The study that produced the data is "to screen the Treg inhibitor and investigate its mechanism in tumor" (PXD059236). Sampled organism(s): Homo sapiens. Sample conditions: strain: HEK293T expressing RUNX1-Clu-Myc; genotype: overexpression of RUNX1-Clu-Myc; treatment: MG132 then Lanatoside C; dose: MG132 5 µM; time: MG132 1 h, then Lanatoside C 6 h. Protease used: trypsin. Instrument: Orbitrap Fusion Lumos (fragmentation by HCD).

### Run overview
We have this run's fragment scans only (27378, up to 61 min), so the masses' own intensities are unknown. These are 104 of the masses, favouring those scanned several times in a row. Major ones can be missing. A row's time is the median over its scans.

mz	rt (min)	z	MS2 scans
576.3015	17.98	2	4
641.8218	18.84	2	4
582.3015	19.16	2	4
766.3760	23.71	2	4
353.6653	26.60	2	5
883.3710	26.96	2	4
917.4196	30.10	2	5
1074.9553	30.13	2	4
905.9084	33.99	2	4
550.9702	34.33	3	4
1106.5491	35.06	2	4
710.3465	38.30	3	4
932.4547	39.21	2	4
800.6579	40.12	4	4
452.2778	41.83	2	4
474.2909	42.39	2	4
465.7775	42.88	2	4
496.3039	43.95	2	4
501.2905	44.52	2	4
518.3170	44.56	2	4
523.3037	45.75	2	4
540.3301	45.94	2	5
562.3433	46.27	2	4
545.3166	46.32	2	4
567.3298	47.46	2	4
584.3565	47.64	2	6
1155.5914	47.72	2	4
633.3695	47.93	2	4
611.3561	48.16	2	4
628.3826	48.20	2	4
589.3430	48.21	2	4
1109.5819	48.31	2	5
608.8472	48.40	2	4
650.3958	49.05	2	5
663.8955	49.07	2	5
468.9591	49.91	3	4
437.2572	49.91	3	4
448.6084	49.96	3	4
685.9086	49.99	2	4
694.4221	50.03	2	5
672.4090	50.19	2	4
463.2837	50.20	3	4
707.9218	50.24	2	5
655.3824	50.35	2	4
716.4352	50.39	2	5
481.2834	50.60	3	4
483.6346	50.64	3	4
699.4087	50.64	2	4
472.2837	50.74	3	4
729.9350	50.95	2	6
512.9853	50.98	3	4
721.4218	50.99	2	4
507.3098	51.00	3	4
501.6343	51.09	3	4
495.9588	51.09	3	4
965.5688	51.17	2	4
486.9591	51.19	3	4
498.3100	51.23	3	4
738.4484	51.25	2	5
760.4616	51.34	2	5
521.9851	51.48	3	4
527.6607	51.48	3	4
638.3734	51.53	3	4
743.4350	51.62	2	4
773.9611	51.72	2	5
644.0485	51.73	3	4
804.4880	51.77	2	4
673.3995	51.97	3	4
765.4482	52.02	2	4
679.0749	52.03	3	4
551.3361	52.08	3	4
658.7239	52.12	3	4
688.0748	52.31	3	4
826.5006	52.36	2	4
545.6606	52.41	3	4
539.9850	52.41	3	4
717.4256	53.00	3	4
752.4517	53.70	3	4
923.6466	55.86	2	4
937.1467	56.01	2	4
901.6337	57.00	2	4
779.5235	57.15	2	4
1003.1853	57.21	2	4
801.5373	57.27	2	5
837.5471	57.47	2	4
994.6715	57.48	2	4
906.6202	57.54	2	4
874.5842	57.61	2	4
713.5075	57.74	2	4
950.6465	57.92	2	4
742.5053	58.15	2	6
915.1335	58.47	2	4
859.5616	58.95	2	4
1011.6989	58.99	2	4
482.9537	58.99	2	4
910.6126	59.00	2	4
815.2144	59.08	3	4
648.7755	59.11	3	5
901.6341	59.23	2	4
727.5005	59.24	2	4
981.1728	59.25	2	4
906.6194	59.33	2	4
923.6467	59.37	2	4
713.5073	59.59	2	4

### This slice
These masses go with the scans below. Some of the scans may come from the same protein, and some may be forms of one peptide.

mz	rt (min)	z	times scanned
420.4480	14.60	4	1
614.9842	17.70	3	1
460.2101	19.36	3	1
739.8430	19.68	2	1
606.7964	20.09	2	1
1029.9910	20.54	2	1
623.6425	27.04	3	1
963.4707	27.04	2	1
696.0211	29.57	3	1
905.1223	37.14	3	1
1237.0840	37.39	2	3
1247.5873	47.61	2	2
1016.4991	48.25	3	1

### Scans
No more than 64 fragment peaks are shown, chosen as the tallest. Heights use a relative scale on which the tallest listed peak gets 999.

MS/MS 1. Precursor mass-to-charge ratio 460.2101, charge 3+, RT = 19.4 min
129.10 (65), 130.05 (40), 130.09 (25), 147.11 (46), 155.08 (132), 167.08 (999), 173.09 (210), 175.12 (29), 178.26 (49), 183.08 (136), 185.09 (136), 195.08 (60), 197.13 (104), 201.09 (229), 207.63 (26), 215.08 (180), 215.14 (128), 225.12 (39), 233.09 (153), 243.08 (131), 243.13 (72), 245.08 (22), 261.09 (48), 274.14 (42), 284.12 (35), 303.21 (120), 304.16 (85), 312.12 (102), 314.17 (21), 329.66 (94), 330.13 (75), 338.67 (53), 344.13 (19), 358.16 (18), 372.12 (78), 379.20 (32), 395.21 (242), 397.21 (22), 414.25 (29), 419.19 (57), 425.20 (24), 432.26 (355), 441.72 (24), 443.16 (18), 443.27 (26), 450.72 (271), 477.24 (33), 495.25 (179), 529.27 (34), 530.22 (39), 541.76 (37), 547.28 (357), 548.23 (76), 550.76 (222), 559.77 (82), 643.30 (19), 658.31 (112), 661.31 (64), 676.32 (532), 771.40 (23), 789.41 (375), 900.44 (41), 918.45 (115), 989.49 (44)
Top candidate: EMEAELEDERK
Conf.: almost certain
Source protein: Myosin-9 (MYH9, P35579)
Fragment ions:
mz,ion
147.11,y1
303.21,y2
432.26,y3
547.28,y4
274.14,y4^2+
676.32,y5
338.67,y5^2+
789.41,y6
395.21,y6^2+
918.45,y7
989.49,y8
495.25,y8^2+
559.77,y9^2+
261.09,b2
129.10,y1-18
130.09,y1-17
414.25,y3-18
207.63,y3-18^2+
529.27,y4-18
658.31,y5-18
329.66,y5-18^2+
771.40,y6-18
900.44,y7-18
450.72,y7-18^2+
550.76,y9-18^2+
243.08,b2-18
372.12,b3-18
443.16,b4-18
233.09,a2
173.09,int(EA-28)
183.08,int(EA-18)
201.09,int(EA)
215.14,int(EL-28)
225.12,int(EL-18)
243.13,int(EL)
245.08,int(ED)
312.12,int(EAE-18)
314.17,int(AEL)
330.13,int(EAE)
358.16,int(LED)
530.22,int(EDER)

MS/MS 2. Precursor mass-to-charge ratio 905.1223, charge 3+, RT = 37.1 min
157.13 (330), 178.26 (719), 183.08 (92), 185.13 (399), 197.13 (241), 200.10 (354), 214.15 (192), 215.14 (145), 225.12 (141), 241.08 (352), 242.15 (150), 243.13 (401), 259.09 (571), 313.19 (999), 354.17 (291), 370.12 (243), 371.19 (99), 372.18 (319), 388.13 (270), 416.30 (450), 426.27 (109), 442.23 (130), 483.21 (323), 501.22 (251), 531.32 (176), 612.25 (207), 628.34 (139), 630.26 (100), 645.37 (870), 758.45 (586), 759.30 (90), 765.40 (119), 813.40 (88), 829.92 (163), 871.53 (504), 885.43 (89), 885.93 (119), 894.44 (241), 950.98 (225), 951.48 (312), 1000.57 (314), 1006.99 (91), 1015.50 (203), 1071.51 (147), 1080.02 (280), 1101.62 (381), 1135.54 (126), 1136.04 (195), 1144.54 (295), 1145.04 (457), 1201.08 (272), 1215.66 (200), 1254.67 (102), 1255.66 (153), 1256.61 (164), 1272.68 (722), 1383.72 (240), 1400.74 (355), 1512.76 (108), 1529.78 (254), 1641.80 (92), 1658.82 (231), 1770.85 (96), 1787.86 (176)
Top candidate: IAQLEEELEEEQGNTELINDRLK
Conf.: almost certain
Source protein: Myosin-9 (MYH9, P35579)
Fragment ions:
mz,ion
416.30,y3
531.32,y4
645.37,y5
758.45,y6
871.53,y7
1000.57,y8
1101.62,y9
1215.66,y10
1272.68,y11
1400.74,y12
1529.78,y13
765.40,y13^2+
1658.82,y14
829.92,y14^2+
1787.86,y15
894.44,y15^2+
950.98,y16^2+
1015.50,y17^2+
1080.02,y18^2+
1144.54,y19^2+
1201.08,y20^2+
185.13,b2
313.19,b3
426.27,b4
813.40,b7
628.34,y5-17
1254.67,y11-18
1255.66,y11-17
1383.72,y12-17
1512.76,y13-17
1641.80,y14-17
1770.85,y15-17
885.43,y15-18^2+
885.93,y15-17^2+
1006.99,y17-17^2+
1071.51,y18-17^2+
1135.54,y19-18^2+
1136.04,y19-17^2+
157.13,a2
200.10,int(AQ)
214.15,int(QL-28)
215.14,int(LE-28)
225.12,int(LE-18)
241.08,int(EE-18)
242.15,int(QL)
243.13,int(LE)
259.09,int(EE)
354.17,int(LEE-18)
370.12,int(EEE-18)
371.19,int(QLE)
372.18,int(LEE)
388.13,int(EEE)
442.23,int(AQLE)
501.22,int(LEEE)
951.48,y16^2+ M+1
1145.04,y19^2+ M+1

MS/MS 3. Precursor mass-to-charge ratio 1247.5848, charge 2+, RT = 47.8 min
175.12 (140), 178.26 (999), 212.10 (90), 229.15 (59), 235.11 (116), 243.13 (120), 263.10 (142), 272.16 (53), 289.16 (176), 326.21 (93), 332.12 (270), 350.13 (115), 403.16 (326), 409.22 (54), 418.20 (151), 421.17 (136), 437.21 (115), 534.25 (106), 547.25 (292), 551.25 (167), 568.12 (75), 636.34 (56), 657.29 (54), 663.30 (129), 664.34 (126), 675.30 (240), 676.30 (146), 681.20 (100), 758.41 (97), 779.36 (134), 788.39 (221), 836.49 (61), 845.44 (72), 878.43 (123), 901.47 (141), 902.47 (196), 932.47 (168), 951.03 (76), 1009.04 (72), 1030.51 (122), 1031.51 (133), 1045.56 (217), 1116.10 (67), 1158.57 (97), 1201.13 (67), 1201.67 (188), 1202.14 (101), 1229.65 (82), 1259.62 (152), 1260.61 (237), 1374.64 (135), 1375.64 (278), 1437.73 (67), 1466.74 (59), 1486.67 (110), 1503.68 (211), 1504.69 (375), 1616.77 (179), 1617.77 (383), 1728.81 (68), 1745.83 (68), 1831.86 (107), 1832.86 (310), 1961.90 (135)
Top candidate: DFSALESQLQ[Deamidated]DTQELLQEENR
Conf.: highly likely
Source protein: Myosin-9 (MYH9, P35579)
Fragment ions:
mz,ion
175.12,y1
289.16,y2
418.20,y3
547.25,y4
675.30,y5
788.39,y6
901.47,y7
1030.51,y8
1158.57,y9
1259.62,y10
1374.64,y11
1503.68,y12
1616.77,y13
1831.86,y15
263.10,b2
350.13,b3
421.17,b4
534.25,b5
663.30,b6
657.29,y5-18
1486.67,y12-17
332.12,b3-18
403.16,b4-18
235.11,a2
272.16,int(SAL)
1031.51,y8 M+1
1504.69,y12 M+1

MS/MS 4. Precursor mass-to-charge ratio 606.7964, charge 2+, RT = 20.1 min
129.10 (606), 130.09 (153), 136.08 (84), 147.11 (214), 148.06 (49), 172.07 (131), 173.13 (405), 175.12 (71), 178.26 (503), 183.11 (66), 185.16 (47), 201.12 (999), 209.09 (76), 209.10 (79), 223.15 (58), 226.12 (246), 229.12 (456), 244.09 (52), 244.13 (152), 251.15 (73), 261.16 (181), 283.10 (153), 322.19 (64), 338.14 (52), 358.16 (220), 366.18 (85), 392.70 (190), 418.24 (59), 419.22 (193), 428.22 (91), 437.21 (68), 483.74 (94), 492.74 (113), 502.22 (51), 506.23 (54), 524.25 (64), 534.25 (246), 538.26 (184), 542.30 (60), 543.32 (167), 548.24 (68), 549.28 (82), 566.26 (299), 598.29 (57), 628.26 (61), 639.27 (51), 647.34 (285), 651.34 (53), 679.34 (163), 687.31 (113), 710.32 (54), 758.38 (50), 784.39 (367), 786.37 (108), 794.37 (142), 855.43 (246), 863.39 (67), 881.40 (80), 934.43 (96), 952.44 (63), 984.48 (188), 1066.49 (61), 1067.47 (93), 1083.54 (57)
Top candidate: DLEAHIDSANK
Conf.: almost certain
Source protein: Myosin-9 (MYH9, P35579)
Fragment ions:
mz,ion
147.11,y1
261.16,y2
419.22,y4
534.25,y5
647.34,y6
784.39,y7
392.70,y7^2+
855.43,y8
428.22,y8^2+
984.48,y9
492.74,y9^2+
549.28,y10^2+
229.12,b2
358.16,b3
566.26,b5
679.34,b6
794.37,b7
881.40,b8
952.44,b9
1066.49,b10
129.10,y1-18
130.09,y1-17
244.13,y2-17
483.74,y9-18^2+
548.24,b5-18
863.39,b8-18
934.43,b9-18
201.12,a2
538.26,a5
651.34,a6
209.10,int(AH)
223.15,int(HI-28)
251.15,int(HI)
322.19,int(AHI)
338.14,int(EAH)
366.18,int(HID)
437.21,int(AHID)

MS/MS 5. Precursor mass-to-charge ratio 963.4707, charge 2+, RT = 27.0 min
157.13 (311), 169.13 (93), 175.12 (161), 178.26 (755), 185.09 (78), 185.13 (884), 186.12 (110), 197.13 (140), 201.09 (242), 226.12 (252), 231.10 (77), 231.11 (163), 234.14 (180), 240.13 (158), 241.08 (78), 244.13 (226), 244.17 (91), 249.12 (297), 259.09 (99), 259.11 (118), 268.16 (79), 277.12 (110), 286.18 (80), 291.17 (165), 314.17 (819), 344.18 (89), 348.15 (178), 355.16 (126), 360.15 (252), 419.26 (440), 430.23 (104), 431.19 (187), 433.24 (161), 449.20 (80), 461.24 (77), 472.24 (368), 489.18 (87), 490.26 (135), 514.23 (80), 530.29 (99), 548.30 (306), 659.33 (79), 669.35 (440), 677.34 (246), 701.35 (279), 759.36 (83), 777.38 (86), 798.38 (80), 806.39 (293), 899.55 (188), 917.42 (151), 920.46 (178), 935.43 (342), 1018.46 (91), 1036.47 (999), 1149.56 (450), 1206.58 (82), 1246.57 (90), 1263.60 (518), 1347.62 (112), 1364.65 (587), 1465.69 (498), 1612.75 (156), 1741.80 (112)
Top candidate: IAEFTTNLTEEEEK[Carbamidomethyl]SK
Conf.: about even
Other possibilities: IAEFTTNLTEEEEKSK[Carbamidomethyl] (less likely)
These differ only in where the modification sits.
Source protein: Myosin-9 (MYH9, P35579), if the peptide is right
Fragment ions for the leading candidate:
mz,ion
234.14,y2
419.26,y3
548.30,y4
677.34,y5
806.39,y6
935.43,y7
1036.47,y8
1149.56,y9
1263.60,y10
1364.65,y11
1465.69,y12
1612.75,y13
1741.80,y14
185.13,b2
314.17,b3
461.24,b4
777.38,b7
530.29,y4-18
659.33,y5-18
917.42,y7-18
1018.46,y8-18
1246.57,y10-17
1347.62,y11-17
798.38,y13-17^2+
759.36,b7-18
157.13,a2
286.18,a3
433.24,a4
201.09,int(AE)
231.10,int(TE)
231.11,int(FT-18)
241.08,int(EE-18)
249.12,int(FT)
259.09,int(EE)
259.11,int(EF-18)
277.12,int(EF)
344.18,int(LTE)
348.15,int(AEF)
430.23,int(TTNL)
449.20,int(AEFT)
489.18,int(TEEE)

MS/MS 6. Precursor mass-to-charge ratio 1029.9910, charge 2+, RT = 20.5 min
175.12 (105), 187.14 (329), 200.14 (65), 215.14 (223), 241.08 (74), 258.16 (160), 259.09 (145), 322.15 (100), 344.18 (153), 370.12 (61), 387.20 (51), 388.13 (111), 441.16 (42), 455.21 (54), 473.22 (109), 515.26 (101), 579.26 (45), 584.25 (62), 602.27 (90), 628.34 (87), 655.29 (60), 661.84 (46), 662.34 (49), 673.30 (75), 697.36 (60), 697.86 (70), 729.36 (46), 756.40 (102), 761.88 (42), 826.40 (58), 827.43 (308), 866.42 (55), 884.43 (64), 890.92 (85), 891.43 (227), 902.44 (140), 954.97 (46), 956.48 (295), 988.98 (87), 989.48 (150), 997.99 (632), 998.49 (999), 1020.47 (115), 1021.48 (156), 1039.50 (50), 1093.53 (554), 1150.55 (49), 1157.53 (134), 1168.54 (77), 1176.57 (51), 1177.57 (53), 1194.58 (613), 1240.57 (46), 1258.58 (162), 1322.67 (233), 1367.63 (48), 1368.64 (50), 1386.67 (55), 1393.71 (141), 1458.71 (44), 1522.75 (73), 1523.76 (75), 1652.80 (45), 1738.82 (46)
Top candidate: TLEEEAKTHEAQIQEM[Oxidation]R
Conf.: almost certain
Source protein: Myosin-9 (MYH9, P35579)
Fragment ions:
mz,ion
175.12,y1
322.15,y2
579.26,y4
891.43,y7
1020.47,y8
1157.53,y9
1258.58,y10
1386.67,y11
729.36,y12^2+
215.14,b2
344.18,b3
473.22,b4
602.27,b5
673.30,b6
902.44,b8
1039.50,b9
1168.54,b10
1367.63,b12
258.16,y2-64
387.20,y3-64
515.26,y4-64
628.34,y5-64
756.40,y6-64
827.43,y7-64
956.48,y8-64
1093.53,y9-64
1194.58,y10-64
1240.57,y10-18
1322.67,y11-64
1393.71,y12-64
697.36,y12-64^2+
1522.75,y13-64
455.21,b4-18
584.25,b5-18
655.29,b6-18
884.43,b8-18
187.14,a2
997.99,prec-64^2+
1021.48,prec-17^2+
370.12,int(EEE-18)
388.13,int(EEE)
697.86,y12-64^2+ M+1
998.49,prec-64^2+ M+1
1368.64,b12 M+1
1523.76,y13-64 M+1

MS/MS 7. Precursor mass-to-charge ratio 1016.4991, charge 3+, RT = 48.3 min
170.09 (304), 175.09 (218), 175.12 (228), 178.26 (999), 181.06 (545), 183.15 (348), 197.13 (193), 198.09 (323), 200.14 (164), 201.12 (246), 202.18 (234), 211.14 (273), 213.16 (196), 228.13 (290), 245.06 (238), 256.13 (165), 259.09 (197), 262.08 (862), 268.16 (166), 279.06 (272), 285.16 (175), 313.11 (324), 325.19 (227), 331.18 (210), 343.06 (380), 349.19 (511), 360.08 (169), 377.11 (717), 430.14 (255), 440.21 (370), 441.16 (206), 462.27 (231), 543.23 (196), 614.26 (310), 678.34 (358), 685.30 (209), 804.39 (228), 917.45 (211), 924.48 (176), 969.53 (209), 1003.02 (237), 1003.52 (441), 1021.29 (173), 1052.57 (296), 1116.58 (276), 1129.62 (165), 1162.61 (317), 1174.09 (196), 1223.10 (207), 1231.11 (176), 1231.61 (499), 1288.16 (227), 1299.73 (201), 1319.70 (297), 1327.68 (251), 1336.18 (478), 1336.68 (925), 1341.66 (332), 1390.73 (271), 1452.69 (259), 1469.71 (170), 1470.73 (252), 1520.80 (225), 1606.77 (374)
Top candidate: NM[Oxidation]DPLNDNIATLLHQSSDKFVSELW[Oxidation]K
Conf.: more likely than not
Source protein: Myosin-9 (MYH9, P35579), if the peptide is right
Fragment ions:
mz,ion
349.19,y2
462.27,y3
678.34,y5
924.48,y7
1052.57,y8
1341.66,y11
1469.71,y12
1606.77,y13
1003.02,y17^2+
1116.58,y19^2+
1174.09,y20^2+
1231.11,y21^2+
1336.18,y23^2+
262.08,b2
377.11,b3
331.18,y2-18
1452.69,y12-17
1327.68,y23-17^2+
198.09,b2-64
245.06,b2-17
313.11,b3-64
360.08,b3-17
325.19,int(PLN)
440.21,int(DPLN)
1003.52,y17^2+ M+1
1231.61,y21^2+ M+1
1336.68,y23^2+ M+1
1470.73,y12 M+1

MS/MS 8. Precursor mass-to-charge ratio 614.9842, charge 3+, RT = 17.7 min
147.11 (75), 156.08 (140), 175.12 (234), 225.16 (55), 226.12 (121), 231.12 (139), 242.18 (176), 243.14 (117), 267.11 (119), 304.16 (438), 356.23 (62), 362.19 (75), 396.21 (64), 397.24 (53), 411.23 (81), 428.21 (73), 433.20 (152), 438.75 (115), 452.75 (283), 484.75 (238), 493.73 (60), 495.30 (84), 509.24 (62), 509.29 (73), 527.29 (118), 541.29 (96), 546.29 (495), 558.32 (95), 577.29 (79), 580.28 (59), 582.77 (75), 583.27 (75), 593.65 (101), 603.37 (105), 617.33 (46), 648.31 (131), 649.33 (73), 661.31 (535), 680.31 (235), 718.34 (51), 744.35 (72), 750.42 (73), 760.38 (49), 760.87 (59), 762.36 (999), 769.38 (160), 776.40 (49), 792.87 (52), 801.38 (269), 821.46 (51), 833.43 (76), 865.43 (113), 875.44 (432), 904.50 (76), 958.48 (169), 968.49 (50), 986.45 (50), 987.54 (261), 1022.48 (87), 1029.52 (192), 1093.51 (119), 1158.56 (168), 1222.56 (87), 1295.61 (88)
Top candidate: LKNKHEAM[Oxidation]ITDLEER
Conf.: almost certain
Source protein: Myosin-9 (MYH9, P35579)
Fragment ions:
mz,ion
175.12,y1
304.16,y2
433.20,y3
546.29,y4
661.31,y5
762.36,y6
875.44,y7
1022.48,y8
1093.51,y9
1222.56,y10
680.31,y11^2+
744.35,y12^2+
801.38,y13^2+
865.43,y14^2+
577.29,y14^3+
242.18,b2
356.23,b3
750.42,b6
821.46,b7
411.23,b7^2+
968.49,b8
484.75,b8^2+
541.29,b9^2+
649.33,b11^2+
958.48,y8-64
1029.52,y9-64
1158.56,y10-64
1295.61,y11-64
648.31,y11-64^2+
769.38,y13-64^2+
792.87,y13-17^2+
833.43,y14-64^2+
225.16,b2-17
603.37,b5-18
904.50,b8-64
593.65,prec-64^3+
243.14,int(KN)
267.11,int(HE)
509.24,int(NKHE)

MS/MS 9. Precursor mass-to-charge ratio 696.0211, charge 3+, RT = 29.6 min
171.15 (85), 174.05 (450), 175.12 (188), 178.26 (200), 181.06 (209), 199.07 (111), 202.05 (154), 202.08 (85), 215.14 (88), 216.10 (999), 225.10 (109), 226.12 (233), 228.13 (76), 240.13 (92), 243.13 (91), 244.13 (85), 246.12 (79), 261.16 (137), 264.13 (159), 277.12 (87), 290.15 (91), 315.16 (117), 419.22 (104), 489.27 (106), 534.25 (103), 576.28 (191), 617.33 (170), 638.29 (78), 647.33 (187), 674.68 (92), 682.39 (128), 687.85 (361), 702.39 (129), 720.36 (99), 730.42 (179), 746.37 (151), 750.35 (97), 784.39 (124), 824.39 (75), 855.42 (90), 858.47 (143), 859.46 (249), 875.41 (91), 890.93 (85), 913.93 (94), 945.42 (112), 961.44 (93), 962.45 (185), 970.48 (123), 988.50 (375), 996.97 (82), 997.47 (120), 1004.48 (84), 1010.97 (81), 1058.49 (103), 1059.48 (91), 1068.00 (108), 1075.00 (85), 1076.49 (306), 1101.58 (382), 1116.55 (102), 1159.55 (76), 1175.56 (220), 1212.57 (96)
Relative to scan 4, this peptide measures about 873.46 Da heavier. The peaks in common include scan 4's y2, y4, y5, y6, y7 and y8.
Top candidate: KLEM[Oxidation]DLKDLEAHIDSANK
Conf.: almost certain
Source protein: Myosin-9 (MYH9, P35579)
Fragment ions:
mz,ion
261.16,y2
419.22,y4
534.25,y5
647.33,y6
784.39,y7
855.42,y8
1212.57,y11
746.37,b6
720.36,b12^2+
970.48,b17^2+
244.13,y2-17
315.16,y3-17
913.93,y16-18^2+
674.68,prec-64^3+
Likely co-fragmented peptide: QYLEELQSVQR, charge 2, m/z 696.86; its peaks: y1 175.12, y4 489.27, y5 617.33, y6 730.42, y7 859.46, y8 988.50, y9 1101.58

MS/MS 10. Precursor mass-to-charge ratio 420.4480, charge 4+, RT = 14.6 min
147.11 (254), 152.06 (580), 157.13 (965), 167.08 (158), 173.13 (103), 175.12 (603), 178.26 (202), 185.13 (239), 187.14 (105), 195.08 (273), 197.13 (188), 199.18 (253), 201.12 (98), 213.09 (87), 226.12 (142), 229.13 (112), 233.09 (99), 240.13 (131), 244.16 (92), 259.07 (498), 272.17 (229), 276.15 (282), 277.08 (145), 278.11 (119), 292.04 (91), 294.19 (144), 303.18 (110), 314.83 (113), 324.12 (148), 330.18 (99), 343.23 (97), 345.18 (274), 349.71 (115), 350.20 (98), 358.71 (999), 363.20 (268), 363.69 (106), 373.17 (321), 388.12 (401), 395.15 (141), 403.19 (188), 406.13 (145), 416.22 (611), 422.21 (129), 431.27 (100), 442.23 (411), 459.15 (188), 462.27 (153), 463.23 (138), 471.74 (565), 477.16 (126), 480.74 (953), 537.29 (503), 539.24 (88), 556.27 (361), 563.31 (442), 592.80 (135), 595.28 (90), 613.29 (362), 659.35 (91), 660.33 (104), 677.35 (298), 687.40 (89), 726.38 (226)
Top candidate: EM[Oxidation]EAELEDERKQR
Conf.: almost certain
Source protein: Myosin-9 (MYH9, P35579)
Fragment ions:
mz,ion
175.12,y1
303.18,y2
431.27,y3
294.19,y4^2+
358.71,y5^2+
416.22,y6^2+
480.74,y7^2+
537.29,y8^2+
277.08,b2
406.13,b3
477.16,b4
349.71,y5-18^2+
471.74,y7-18^2+
592.80,y9-18^2+
213.09,b2-64
259.07,b2-18
388.12,b3-18
459.15,b4-18

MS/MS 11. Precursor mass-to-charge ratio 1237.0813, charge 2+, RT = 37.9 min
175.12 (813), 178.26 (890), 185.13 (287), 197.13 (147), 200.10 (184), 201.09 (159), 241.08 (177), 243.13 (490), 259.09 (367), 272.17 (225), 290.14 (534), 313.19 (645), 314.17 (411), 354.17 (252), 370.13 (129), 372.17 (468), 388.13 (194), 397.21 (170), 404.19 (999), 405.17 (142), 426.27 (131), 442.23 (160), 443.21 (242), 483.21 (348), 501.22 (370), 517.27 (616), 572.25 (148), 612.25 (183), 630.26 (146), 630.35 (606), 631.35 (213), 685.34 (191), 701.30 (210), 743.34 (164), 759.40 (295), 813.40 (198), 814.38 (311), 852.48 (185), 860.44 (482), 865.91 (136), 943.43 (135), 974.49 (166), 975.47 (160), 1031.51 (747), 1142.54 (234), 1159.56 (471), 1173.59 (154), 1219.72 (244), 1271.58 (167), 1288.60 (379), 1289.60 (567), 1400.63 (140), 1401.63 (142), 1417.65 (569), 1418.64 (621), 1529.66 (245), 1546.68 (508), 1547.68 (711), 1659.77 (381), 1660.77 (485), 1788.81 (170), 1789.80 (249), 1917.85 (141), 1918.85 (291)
Top candidate: IAQ[Deamidated]LEEELEEEQGNTELINDR
Conf.: about even
Source protein: Myosin-9 (MYH9, P35579), if the peptide is right
Fragment ions:
mz,ion
175.12,y1
290.14,y2
404.19,y3
517.27,y4
630.35,y5
759.40,y6
860.44,y7
974.49,y8
1031.51,y9
1159.56,y10
1288.60,y11
1417.65,y12
1546.68,y13
1659.77,y14
1788.81,y15
1917.85,y16
185.13,b2
314.17,b3
685.34,b6
814.38,b7
1142.54,y10-17
1271.58,y11-17
1400.63,y12-17
1529.66,y13-17
201.09,int(AQ[Deamidated])
241.08,int(EE-18)
243.13,int(Q[Deamidated]L)
259.09,int(EE)
354.17,int(Q[Deamidated]LE-18)
370.13,int(EEE-18)
372.17,int(Q[Deamidated]LE)
388.13,int(EEE)
443.21,int(AQ[Deamidated]LE)
501.22,int(Q[Deamidated]LEE)
1289.60,y11 M+1
1401.63,y12-17 M+1
1418.64,y12 M+1
1547.68,y13 M+1
1660.77,y14 M+1
1789.80,y15 M+1
1918.85,y16 M+1

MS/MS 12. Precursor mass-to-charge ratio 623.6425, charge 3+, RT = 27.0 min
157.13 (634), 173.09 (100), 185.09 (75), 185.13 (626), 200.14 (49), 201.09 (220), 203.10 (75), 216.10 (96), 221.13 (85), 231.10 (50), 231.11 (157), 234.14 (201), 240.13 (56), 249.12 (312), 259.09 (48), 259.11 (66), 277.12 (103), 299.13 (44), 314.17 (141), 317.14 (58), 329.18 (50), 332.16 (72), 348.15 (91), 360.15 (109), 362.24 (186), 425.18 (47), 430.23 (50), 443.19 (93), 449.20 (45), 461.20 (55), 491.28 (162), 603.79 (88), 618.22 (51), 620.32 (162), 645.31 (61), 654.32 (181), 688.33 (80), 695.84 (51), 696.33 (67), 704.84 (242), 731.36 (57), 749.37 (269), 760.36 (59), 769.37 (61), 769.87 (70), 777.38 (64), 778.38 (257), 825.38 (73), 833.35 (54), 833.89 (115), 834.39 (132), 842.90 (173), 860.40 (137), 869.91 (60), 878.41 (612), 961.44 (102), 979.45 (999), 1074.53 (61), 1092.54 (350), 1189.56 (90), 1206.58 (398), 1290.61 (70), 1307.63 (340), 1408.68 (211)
Top candidate: IAEFTTNLTEEEEKSK
Conf.: almost certain
Source protein: Myosin-9 (MYH9, P35579)
Fragment ions:
mz,ion
234.14,y2
362.24,y3
491.28,y4
620.32,y5
749.37,y6
878.41,y7
979.45,y8
1092.54,y9
1206.58,y10
603.79,y10^2+
1307.63,y11
654.32,y11^2+
1408.68,y12
704.84,y12^2+
778.38,y13^2+
842.90,y14^2+
185.13,b2
314.17,b3
777.38,b7
731.36,y6-18
860.40,y7-18
961.44,y8-18
1074.53,y9-18
1189.56,y10-17
1290.61,y11-17
695.84,y12-18^2+
696.33,y12-17^2+
769.37,y13-18^2+
769.87,y13-17^2+
833.89,y14-18^2+
834.39,y14-17^2+
869.91,y15-17^2+
157.13,a2
173.09,int(AE-28)
185.09,int(TT-18)
201.09,int(AE)
203.10,int(TT)
216.10,int(TN)
221.13,int(FT-28)
231.10,int(TE)
231.11,int(FT-18)
249.12,int(FT)
259.09,int(EE)
259.11,int(EF-18)
277.12,int(EF)
299.13,int(TTN-18)
317.14,int(TTN)
329.18,int(TNL)
348.15,int(AEF)
430.23,int(TTNL)
449.20,int(AEFT)

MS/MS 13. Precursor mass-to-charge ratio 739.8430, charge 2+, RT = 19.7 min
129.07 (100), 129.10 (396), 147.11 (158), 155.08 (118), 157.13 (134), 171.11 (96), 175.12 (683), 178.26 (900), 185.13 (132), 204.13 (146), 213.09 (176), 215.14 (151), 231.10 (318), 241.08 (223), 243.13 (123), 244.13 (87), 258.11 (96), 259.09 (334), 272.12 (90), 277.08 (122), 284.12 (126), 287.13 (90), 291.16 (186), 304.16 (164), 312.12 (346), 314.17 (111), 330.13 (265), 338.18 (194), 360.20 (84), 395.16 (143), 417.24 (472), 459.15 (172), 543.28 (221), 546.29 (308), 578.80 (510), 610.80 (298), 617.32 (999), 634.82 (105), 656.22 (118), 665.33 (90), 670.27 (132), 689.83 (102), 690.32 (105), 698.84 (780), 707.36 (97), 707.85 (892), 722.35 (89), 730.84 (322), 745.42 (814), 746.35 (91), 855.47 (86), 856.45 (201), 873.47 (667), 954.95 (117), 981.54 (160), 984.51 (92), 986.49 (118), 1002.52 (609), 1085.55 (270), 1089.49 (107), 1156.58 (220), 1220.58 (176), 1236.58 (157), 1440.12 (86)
Top candidate: EEAM[Oxidation]EQKAELER
Conf.: almost certain
Source protein: Myosin-9 (MYH9, P35579)
Fragment ions:
mz,ion
175.12,y1
304.16,y2
417.24,y3
546.29,y4
617.32,y5
745.42,y6
873.47,y7
1002.52,y8
1220.58,y10
610.80,y10^2+
259.09,b2
330.13,b3
287.13,y2-17
855.47,y7-18
856.45,y7-17
984.51,y8-18
1085.55,y9-64
1156.58,y10-64
578.80,y10-64^2+
241.08,b2-18
312.12,b3-18
459.15,b4-18
670.27,b6-64
231.10,a2
730.84,prec-18^2+
215.14,int(EL-28)
243.13,int(EL)
258.11,int(EQ)
277.08,int(M[Oxidation]E)
314.17,int(AEL)

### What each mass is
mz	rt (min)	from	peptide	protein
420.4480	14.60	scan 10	EM[Oxidation]EAELEDERKQR	MYH9
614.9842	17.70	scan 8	LKNKHEAM[Oxidation]ITDLEER	MYH9
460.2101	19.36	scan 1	EMEAELEDERK	MYH9
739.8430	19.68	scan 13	EEAM[Oxidation]EQKAELER	MYH9
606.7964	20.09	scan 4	DLEAHIDSANK	MYH9
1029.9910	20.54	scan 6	TLEEEAKTHEAQIQEM[Oxidation]R	MYH9
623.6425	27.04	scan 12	IAEFTTNLTEEEEKSK	MYH9
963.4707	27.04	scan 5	IAEFTTNLTEEEEK[Carbamidomethyl]SK (uncertain)	MYH9, if the peptide is right
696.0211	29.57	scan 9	KLEM[Oxidation]DLKDLEAHIDSANK	MYH9
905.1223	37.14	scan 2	IAQLEEELEEEQGNTELINDRLK	MYH9
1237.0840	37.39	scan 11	IAQ[Deamidated]LEEELEEEQGNTELINDR (uncertain)	MYH9, if the peptide is right
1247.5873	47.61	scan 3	DFSALESQLQ[Deamidated]DTQELLQEENR	MYH9
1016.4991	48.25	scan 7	NM[Oxidation]DPLNDNIATLLHQSSDKFVSELW[Oxidation]K (uncertain)	MYH9, if the peptide is right

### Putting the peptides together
- Scans 1, 2, 3, 4, 6, 8, 9, 10, 12 and 13: 10 peptides of Myosin-9 (MYH9, P35579). These scans cover residues 1001-1016, 1021-1035, 1175-1191, 1302-1322, 1486-1497, 1593-1605, 1614-1631 and 1731-1753 of its 1960 residues. Scans 5, 7 and 11 may belong here too.